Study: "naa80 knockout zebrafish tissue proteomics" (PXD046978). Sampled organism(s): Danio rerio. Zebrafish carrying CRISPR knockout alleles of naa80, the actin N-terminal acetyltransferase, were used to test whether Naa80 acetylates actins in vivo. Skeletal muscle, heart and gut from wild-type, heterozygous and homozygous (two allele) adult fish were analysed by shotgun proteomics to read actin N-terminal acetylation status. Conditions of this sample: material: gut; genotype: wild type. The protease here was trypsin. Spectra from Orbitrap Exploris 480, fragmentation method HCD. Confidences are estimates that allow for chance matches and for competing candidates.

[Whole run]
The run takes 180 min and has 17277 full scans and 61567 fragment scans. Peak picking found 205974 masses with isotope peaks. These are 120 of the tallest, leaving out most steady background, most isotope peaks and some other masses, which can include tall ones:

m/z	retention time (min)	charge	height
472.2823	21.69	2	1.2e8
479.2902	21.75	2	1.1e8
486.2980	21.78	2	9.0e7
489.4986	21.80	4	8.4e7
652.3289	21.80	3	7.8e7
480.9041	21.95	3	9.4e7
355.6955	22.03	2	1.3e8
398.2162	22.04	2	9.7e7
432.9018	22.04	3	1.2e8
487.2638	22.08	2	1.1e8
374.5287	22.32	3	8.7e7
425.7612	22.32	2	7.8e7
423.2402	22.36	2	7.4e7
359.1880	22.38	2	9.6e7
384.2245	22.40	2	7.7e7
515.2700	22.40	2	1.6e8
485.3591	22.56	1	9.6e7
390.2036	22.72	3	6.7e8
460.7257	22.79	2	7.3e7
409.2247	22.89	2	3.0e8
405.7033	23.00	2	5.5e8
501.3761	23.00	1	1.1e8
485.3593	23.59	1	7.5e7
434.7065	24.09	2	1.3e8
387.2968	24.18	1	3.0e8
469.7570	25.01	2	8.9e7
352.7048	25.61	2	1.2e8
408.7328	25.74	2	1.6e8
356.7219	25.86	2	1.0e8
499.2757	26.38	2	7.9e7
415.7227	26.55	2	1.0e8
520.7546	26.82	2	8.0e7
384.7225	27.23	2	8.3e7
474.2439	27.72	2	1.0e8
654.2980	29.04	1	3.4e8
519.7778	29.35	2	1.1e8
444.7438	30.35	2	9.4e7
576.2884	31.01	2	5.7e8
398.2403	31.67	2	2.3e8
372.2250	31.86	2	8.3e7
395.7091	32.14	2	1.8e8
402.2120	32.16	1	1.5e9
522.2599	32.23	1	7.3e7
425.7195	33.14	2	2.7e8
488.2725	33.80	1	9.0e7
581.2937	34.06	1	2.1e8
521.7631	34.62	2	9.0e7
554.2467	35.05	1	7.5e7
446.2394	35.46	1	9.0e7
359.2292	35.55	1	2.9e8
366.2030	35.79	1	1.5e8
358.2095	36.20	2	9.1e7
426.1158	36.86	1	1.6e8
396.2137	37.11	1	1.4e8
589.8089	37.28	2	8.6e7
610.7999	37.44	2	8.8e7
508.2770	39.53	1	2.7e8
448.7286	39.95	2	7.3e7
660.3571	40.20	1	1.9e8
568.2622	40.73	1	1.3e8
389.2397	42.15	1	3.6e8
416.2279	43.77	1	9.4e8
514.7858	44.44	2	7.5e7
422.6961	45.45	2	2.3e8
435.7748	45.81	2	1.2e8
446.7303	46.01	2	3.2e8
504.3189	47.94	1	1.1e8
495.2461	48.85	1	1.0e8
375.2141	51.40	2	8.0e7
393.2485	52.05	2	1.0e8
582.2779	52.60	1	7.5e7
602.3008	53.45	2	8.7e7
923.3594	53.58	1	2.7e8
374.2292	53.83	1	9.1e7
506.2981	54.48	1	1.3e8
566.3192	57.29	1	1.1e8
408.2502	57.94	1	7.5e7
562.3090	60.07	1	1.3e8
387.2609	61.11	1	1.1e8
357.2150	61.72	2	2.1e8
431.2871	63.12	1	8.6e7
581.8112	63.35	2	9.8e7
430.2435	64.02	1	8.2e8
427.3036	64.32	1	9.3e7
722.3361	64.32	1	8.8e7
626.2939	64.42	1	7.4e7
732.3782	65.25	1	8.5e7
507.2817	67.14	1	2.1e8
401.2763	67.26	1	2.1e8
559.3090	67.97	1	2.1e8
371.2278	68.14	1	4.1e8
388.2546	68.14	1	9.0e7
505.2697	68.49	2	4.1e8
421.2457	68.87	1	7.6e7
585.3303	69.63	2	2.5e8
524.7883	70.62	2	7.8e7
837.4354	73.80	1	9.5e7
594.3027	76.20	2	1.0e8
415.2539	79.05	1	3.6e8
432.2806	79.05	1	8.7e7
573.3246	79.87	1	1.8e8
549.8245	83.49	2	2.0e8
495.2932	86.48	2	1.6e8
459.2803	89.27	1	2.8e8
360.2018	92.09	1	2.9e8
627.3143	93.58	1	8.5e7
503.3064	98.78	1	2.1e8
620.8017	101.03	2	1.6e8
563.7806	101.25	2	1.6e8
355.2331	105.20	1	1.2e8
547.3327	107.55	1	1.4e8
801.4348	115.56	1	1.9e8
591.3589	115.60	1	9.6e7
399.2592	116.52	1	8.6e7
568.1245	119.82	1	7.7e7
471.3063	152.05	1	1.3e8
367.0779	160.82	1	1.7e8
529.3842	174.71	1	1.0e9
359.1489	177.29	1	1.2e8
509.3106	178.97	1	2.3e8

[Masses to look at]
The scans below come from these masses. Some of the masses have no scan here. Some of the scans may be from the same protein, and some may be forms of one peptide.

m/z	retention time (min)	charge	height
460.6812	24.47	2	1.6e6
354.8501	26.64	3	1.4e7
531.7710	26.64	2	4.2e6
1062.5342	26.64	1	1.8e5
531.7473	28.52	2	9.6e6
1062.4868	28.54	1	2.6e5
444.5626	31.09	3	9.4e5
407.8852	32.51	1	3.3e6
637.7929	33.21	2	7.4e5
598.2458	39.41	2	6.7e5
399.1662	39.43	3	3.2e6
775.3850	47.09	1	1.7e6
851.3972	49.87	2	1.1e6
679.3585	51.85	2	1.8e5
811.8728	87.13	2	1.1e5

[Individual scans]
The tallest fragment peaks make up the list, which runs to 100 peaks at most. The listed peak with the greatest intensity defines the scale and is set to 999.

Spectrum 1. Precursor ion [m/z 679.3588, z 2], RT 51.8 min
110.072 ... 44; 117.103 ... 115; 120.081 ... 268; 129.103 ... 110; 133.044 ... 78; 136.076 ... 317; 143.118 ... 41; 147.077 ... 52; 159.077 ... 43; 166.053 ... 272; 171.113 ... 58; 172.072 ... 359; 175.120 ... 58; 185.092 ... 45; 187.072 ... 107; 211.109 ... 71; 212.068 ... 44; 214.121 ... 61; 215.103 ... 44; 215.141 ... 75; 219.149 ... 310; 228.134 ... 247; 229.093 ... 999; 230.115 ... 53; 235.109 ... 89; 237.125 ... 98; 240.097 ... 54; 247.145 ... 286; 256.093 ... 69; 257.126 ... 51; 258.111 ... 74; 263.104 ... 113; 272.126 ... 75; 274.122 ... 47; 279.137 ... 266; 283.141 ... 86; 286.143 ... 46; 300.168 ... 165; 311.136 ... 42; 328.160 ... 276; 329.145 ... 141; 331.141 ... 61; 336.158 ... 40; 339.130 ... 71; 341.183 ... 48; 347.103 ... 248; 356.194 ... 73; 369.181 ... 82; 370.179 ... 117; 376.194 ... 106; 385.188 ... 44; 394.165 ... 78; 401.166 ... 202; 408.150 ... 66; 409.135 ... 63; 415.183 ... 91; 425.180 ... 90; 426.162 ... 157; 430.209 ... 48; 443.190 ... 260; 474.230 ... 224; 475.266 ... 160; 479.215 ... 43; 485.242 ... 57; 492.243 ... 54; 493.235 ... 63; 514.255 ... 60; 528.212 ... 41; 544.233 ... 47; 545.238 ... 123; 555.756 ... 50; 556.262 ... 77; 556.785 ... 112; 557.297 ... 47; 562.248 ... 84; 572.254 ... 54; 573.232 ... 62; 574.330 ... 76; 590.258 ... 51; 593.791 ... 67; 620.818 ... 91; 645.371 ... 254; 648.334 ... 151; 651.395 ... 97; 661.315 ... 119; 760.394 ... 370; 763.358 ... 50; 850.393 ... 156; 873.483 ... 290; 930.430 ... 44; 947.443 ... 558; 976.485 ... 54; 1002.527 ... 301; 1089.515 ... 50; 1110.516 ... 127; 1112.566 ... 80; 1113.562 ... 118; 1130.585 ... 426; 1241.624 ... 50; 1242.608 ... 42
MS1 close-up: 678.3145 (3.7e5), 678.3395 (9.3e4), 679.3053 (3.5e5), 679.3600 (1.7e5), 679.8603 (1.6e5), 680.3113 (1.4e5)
Match: VQQEIDAVVGGSR (prob. 99%)
Protein: a variant or close relative of Cytochrome P450 2P9 (cyp2p9, Q6PGV7)
Matched peaks: 175.120 y1 | 211.109 b2-17 | 214.121 internal-VGG | 228.134 b2 | 286.143 internal-DAV | 356.194 b3 | 376.194 y4 | 475.266 y5 | 485.242 b4 | 556.785 y11-18^2 | 557.297 y6-17 | 574.330 y6 | 620.818 y12-18^2 | 645.371 y7 | 760.394 y8 | 873.483 y9 | 1002.527 y10 | 1112.566 y11-18 | 1113.562 y11-17 | 1130.585 y11 | 1241.624 y12-17

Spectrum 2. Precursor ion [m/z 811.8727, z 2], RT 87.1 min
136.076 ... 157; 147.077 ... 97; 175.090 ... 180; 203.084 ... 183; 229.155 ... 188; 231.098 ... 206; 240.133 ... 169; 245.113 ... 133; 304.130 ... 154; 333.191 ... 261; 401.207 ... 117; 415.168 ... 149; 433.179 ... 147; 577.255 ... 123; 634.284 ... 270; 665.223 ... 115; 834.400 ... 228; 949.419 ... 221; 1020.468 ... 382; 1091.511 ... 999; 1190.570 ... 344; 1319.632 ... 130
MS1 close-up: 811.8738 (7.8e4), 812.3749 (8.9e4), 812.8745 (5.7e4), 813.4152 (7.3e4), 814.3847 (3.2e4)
Match: MATEVAADSLGDEWK (prob. 99%)
Protein: 40S ribosomal protein S6 (rps6, Q6DHL6)
Matched peaks: 175.090 a2 | 203.084 b2 | 231.098 internal-TE | 304.130 b3 | 333.191 y2 | 415.168 b4-18 | 433.179 b4 | 577.255 y4 | 634.284 y5 | 834.400 y7 | 949.419 y8 | 1020.468 y9 | 1091.511 y10 | 1190.570 y11 | 1319.632 y12

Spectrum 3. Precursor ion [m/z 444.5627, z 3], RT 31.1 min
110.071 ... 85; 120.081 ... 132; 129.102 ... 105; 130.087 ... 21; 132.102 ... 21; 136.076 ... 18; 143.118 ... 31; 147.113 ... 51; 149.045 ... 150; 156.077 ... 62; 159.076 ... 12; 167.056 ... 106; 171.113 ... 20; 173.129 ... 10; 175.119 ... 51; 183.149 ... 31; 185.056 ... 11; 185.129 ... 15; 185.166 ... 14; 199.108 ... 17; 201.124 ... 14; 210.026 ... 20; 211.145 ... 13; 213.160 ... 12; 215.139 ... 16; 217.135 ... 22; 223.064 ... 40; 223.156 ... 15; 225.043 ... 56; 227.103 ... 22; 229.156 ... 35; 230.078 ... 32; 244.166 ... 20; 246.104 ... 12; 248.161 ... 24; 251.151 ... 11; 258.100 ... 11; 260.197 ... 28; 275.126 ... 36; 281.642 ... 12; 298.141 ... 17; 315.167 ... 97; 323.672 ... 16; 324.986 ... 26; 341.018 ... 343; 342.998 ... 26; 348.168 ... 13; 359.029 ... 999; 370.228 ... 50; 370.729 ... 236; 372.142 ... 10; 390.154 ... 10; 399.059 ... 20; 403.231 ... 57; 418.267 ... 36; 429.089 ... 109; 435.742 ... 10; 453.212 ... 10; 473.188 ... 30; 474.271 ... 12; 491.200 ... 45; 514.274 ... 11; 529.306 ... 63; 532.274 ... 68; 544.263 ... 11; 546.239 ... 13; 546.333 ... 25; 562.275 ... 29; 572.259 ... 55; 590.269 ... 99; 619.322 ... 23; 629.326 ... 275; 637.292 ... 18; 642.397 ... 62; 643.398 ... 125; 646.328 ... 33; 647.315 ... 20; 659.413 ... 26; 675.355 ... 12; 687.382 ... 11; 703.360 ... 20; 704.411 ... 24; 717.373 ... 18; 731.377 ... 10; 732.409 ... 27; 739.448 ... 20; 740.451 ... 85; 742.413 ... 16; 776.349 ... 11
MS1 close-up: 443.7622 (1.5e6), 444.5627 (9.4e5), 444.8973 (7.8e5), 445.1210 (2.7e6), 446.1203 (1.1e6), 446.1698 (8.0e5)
Match: HHDTVLPEVER (prob. 99%)
Protein: a variant or close relative of Tripartite motif-containing protein 16 (ftr03, A0A8M1RJY4)
Matched peaks: 110.071 H immonium | 175.119 y1 | 246.104 b4^2 | 275.126 b2 | 315.167 y5^2 | 372.142 b3-18 | 390.154 b3 | 403.231 y3 | 453.212 internal-HDTV | 473.188 b4-18 | 491.200 b4 | 532.274 y4 | 562.275 a5 | 572.259 b5-18 | 590.269 b5 | 629.326 y5 | 675.355 a6 | 703.360 b6 | 742.413 y6

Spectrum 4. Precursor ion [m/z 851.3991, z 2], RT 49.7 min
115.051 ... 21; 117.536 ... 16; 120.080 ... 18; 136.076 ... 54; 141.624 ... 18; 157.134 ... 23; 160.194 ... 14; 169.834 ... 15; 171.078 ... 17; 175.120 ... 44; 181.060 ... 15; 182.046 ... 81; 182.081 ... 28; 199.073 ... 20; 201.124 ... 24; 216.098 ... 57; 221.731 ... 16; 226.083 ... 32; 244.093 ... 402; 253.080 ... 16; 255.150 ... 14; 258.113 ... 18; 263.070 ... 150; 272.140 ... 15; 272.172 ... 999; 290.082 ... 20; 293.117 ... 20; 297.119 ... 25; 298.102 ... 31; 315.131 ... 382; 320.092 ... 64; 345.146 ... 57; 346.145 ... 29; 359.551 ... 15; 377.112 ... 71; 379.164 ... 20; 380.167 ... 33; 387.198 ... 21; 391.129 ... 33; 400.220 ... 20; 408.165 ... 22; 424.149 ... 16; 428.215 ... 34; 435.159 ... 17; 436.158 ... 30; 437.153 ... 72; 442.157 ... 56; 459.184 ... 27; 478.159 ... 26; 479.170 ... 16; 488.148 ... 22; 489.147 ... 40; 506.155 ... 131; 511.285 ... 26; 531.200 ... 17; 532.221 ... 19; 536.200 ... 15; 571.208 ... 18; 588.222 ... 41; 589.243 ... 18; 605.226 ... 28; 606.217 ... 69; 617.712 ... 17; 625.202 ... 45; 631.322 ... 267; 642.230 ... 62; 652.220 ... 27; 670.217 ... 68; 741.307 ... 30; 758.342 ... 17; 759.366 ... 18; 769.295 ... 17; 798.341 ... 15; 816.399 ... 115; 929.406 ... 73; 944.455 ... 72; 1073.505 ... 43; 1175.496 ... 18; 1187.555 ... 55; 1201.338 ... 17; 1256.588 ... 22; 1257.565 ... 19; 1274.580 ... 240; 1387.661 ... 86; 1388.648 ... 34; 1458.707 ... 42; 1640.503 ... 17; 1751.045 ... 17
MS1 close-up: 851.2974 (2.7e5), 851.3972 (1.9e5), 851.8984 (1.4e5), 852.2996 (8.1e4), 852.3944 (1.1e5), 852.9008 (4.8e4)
Match: NEAISNEQGQPFDPR (prob. 99%)
Protein: Cytochrome P450 2P9 (cyp2p9, Q6PGV7)
Matched peaks: 120.080 F immonium | 175.120 y1 | 201.124 internal-IS | 216.098 a2 | 226.083 b2-18 | 244.093 b2 | 255.150 y2-17 | 272.172 y2 | 297.119 b3-18 | 298.102 b3-17 | 315.131 b3 | 387.198 y3 | 400.220 a4 | 428.215 b4 | 459.184 internal-SNEQ | 631.322 y5 | 741.307 b7-17 | 758.342 b7 | 816.399 y7 | 944.455 y8 | 1073.505 y9 | 1187.555 y10 | 1257.565 y11-17 | 1274.580 y11 | 1387.661 y12 | 1458.707 y13

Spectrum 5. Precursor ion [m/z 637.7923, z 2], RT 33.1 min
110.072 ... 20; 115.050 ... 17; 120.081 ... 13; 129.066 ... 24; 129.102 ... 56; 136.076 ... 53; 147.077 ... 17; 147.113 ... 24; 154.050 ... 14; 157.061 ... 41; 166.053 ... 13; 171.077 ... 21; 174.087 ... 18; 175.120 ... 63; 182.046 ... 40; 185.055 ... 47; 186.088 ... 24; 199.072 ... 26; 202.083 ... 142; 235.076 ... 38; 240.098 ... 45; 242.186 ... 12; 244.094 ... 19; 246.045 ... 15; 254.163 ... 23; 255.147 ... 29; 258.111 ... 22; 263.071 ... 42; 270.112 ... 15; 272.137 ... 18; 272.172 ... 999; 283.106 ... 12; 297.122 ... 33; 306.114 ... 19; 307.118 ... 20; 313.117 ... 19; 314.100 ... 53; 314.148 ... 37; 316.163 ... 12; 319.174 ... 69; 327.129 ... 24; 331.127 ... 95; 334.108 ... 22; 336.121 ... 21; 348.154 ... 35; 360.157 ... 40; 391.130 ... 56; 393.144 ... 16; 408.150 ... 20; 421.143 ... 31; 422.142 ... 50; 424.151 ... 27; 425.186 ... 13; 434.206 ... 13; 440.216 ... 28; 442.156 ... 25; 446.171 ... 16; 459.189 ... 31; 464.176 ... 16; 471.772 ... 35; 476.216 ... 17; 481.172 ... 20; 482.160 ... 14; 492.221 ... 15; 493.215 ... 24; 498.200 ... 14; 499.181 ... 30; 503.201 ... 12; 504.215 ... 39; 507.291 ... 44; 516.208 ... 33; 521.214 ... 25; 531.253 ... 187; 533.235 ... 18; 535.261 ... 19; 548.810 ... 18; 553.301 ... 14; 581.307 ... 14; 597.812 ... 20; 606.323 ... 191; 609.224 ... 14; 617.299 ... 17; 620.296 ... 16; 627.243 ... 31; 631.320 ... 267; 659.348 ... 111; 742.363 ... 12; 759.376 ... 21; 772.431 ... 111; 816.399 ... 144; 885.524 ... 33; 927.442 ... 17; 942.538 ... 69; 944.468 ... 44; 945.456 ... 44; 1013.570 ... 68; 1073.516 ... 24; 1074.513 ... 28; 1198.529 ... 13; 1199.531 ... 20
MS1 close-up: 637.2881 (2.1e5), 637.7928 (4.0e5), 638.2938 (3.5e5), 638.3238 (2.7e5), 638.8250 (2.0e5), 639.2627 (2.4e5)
Relative to scan 4, this peptide measures about 427.21 Da lighter. The peaks in common include scan 4's y1, y2, y5, y7, y8 and y9. Shifted by that mass: scan 4's b7 to 331.127 (b3 here).
Match: SNEQGQPFDPR (prob. 99%)
Protein: Cytochrome P450 2P9 (cyp2p9, Q6PGV7)
Matched peaks: 120.081 F immonium | 174.087 a2 | 175.120 y1 | 185.055 b2-17 | 186.088 internal-QG | 202.083 b2 | 240.098 internal-EQ-18 | 244.094 internal-NE | 254.163 y2-18 | 255.147 y2-17 | 258.111 internal-EQ | 272.172 y2 | 313.117 b3-18 | 314.100 b3-17 | 314.148 internal-QGQ | 316.163 y5^2 | 331.127 b3 | 360.157 internal-PFD | 442.156 b4-17 | 459.189 b4 | 498.200 b5-18 | 499.181 b5-17 | 516.208 b5 | 627.243 b6-17 | 631.320 y5 | 742.363 y6-17 | 759.376 y6 | 816.399 y7 | 927.442 y8-17 | 944.468 y8 | 1073.516 y9 | 1074.513 y9+i

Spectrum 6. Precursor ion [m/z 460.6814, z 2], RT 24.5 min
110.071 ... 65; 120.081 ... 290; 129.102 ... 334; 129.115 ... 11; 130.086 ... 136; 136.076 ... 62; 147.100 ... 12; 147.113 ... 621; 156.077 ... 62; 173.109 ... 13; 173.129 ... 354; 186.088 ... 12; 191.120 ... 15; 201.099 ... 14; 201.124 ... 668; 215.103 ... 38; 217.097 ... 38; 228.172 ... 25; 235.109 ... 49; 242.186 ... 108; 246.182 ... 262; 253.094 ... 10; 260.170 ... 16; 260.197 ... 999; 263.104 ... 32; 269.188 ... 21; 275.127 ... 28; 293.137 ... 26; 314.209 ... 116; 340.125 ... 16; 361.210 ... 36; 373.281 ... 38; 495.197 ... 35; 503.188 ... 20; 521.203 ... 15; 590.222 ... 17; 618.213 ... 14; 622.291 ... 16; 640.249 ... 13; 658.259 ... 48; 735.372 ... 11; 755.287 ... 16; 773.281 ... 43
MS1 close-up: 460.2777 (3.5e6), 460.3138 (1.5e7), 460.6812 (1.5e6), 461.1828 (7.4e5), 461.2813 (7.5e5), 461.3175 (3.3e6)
Match: FDYSDHH (prob. 80%); alternatively none of these (prob. 20%)
Protein: Cytochrome P450 2P9 (cyp2p9, Q6PGV7), if the peptide is right
Matched peaks: 110.071 H immonium | 120.081 F immonium | 136.076 Y immonium | 156.077 y1 | 235.109 a2 | 263.104 b2 | 275.127 y2-18 | 293.137 y2 | 495.197 y4 | 640.249 y5-18 | 658.259 y5 | 773.281 y6

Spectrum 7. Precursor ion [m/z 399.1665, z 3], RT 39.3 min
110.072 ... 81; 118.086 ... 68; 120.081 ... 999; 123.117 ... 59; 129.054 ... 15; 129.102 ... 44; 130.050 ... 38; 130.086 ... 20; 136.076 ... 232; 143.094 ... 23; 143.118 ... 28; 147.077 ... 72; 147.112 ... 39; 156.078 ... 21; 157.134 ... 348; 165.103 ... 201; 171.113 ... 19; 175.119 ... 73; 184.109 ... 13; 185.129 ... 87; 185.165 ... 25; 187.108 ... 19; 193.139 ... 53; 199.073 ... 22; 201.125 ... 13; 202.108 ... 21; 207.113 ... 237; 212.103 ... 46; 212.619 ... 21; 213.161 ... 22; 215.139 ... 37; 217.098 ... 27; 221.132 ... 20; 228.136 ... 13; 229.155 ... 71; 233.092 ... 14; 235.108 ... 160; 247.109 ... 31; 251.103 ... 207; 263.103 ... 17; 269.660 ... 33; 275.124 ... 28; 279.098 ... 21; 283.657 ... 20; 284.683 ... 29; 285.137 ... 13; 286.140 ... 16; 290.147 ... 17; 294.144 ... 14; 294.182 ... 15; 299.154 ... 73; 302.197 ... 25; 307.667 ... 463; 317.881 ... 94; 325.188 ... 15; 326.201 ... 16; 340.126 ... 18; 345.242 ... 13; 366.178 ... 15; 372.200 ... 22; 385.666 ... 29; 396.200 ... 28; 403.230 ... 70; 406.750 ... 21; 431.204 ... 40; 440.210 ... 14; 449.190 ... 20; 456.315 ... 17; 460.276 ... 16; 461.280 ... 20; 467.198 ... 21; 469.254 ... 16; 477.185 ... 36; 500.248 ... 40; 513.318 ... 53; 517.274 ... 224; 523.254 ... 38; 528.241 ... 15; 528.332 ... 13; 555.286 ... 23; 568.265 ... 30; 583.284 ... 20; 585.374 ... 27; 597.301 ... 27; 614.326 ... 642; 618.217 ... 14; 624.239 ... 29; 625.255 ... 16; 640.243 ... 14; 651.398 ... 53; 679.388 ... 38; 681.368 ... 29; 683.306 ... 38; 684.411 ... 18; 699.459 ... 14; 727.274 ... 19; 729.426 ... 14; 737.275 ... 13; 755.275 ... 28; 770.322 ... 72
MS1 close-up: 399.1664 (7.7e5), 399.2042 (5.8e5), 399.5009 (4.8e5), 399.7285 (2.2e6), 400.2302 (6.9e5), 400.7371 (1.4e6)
Match: FDYSDHHFQ (prob. 75%); alternatively none of these (prob. 25%)
Protein: Cytochrome P450 2P9 (cyp2p9, Q6PGV7), if the peptide is right
Matched peaks: 110.072 H immonium | 120.081 F immonium | 130.050 y1-17 | 136.076 Y immonium | 147.077 y1 | 235.108 a2 | 263.103 b2 | 294.144 y2 | 340.126 internal-SDH | 385.666 y6^2 | 431.204 y3 | 467.198 y7^2 | 477.185 internal-SDHH | 568.265 y4 | 770.322 y6

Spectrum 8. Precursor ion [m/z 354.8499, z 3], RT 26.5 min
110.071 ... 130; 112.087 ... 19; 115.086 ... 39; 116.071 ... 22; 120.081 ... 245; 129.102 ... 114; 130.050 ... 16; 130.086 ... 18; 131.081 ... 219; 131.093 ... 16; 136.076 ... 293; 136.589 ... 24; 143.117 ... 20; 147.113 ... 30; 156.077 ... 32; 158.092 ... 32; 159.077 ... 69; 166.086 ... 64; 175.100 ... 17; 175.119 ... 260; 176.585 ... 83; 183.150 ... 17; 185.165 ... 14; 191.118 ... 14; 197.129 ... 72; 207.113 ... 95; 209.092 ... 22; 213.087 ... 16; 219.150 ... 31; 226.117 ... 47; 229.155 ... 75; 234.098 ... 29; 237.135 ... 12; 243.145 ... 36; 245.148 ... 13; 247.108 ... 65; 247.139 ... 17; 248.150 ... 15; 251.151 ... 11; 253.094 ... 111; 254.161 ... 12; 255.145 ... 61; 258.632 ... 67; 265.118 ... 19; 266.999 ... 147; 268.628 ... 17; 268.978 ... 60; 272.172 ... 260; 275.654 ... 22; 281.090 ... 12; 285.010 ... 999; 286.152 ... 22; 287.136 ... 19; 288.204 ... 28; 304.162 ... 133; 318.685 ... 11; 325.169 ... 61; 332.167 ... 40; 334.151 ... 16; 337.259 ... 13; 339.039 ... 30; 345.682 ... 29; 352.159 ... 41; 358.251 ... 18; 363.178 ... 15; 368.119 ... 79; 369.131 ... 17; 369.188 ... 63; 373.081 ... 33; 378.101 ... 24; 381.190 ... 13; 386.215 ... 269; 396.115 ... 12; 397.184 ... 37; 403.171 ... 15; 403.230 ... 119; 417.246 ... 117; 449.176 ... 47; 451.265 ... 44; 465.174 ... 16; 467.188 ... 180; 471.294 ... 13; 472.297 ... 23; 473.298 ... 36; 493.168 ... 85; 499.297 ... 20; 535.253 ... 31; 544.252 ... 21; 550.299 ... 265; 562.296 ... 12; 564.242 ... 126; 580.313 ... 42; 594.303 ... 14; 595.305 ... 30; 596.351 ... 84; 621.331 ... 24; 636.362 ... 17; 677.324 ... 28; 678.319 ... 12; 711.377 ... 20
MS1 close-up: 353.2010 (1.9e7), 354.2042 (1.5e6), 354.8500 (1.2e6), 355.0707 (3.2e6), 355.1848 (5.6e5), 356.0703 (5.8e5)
Match: VDHDPLNPR (prob. 99%)
Protein: Cytochrome P450 2P9 (cyp2p9, Q6PGV7)
Matched peaks: 110.071 H immonium | 112.087 R-17 immonium | 136.589 y2^2 | 158.092 y1-17 | 175.119 y1 | 176.585 b3^2 | 234.098 b4^2 | 254.161 y2-18 | 255.145 y2-17 | 272.172 y2 | 334.151 b3-18 | 352.159 b3 | 368.119 internal-DHD | 369.188 y3-17 | 386.215 y3 | 449.176 b4-18 | 465.174 internal-DHDP | 467.188 b4 | 499.297 y4 | 564.242 b5 | 596.351 y5 | 677.324 b6 | 711.377 y6

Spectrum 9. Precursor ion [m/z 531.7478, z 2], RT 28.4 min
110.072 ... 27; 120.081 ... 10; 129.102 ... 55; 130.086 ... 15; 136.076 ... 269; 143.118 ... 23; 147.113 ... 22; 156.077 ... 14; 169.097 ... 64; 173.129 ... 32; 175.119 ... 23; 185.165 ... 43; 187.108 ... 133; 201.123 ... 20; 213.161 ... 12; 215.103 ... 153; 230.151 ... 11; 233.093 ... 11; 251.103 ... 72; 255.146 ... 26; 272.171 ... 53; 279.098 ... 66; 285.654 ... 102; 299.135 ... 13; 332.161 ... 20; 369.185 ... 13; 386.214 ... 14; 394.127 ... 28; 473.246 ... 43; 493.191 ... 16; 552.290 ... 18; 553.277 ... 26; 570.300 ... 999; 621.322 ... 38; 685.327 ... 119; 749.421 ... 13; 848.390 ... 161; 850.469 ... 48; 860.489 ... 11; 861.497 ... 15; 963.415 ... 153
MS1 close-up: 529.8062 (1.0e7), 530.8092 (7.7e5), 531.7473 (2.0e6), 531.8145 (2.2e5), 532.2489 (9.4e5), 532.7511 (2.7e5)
Match: VDYDPSNPR (prob. 99%)
Protein: a variant or close relative of Cytochrome P450 2P9 (cyp2p9, Q6PGV7)
Matched peaks: 136.076 Y immonium | 175.119 y1 | 187.108 a2 | 215.103 b2 | 251.103 internal-DY-28 | 255.146 y2-17 | 272.171 y2 | 279.098 internal-DY | 285.654 y5^2 | 299.135 internal-PSN | 369.185 y3-17 | 386.214 y3 | 394.127 internal-DYD | 473.246 y4 | 493.191 b4 | 552.290 y5-18 | 553.277 y5-17 | 570.300 y5 | 685.327 y6 | 848.390 y7 | 963.415 y8

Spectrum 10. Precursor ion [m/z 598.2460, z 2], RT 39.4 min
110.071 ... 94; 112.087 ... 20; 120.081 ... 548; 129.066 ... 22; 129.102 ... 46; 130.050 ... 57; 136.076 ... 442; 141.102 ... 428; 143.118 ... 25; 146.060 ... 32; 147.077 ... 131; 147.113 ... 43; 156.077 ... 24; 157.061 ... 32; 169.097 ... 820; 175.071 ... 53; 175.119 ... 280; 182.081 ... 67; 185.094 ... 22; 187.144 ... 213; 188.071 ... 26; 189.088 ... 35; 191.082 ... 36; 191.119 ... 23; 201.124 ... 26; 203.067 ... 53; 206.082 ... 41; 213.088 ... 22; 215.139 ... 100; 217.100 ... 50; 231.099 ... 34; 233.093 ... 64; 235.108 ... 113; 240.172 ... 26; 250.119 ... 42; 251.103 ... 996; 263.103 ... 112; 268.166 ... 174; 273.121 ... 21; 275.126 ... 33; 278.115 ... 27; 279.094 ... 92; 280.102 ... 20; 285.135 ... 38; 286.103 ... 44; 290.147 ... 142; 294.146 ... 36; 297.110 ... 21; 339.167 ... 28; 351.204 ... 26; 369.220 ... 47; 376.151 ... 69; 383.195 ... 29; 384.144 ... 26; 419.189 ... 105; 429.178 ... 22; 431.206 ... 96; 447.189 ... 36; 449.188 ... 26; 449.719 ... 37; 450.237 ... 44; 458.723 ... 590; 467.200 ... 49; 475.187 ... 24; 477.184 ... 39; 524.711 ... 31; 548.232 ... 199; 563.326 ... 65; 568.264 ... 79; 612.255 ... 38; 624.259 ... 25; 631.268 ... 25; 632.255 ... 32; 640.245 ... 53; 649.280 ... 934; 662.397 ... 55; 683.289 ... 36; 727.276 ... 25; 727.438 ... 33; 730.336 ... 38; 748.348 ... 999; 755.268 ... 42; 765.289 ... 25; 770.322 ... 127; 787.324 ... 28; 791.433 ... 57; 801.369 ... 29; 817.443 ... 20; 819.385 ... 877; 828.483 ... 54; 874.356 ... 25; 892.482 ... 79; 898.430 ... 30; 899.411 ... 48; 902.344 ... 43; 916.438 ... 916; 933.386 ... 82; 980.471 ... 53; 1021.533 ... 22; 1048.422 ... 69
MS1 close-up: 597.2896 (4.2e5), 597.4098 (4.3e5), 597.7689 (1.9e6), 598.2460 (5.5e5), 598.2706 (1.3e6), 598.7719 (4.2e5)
Match: FDYSDHHFQ (prob. 98%)
Protein: Cytochrome P450 2P9 (cyp2p9, Q6PGV7)
Matched peaks: 110.071 H immonium | 120.081 F immonium | 129.066 y1-18 | 130.050 y1-17 | 136.076 Y immonium | 147.077 y1 | 235.108 a2 | 263.103 b2 | 294.146 y2 | 431.206 y3 | 467.200 y7^2 | 524.711 y8^2 | 568.264 y4 | 683.289 y5 | 765.289 b6 | 770.322 y6 | 874.356 a7 | 902.344 b7 | 933.386 y7 | 1048.422 y8

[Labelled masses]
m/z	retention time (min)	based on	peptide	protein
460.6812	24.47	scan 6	FDYSDHH (uncertain)	cyp2p9, if the peptide is right
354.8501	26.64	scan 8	VDHDPLNPR	cyp2p9
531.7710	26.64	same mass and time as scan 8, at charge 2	VDHDPLNPR	cyp2p9
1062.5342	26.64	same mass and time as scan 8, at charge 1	VDHDPLNPR	cyp2p9
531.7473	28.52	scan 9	VDYDPSNPR	a variant or close relative of cyp2p9
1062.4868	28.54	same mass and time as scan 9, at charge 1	VDYDPSNPR	a variant or close relative of cyp2p9
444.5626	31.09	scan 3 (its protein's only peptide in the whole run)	HHDTVLPEVER	a variant or close relative of ftr03 (rests on one peptide)
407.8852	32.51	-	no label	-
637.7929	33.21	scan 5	SNEQGQPFDPR	cyp2p9
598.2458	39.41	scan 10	FDYSDHHFQ	cyp2p9
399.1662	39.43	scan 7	FDYSDHHFQ (uncertain)	cyp2p9, if the peptide is right
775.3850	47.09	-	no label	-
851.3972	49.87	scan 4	NEAISNEQGQPFDPR	cyp2p9
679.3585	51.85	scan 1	VQQEIDAVVGGSR	a variant or close relative of cyp2p9
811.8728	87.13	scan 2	MATEVAADSLGDEWK	rps6

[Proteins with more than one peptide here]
- Scans 1, 4, 5, 8, 9 and 10: 6 peptides of Cytochrome P450 2P9 (cyp2p9, Q6PGV7) or of its close relatives. Scans 6 and 7 may belong here too.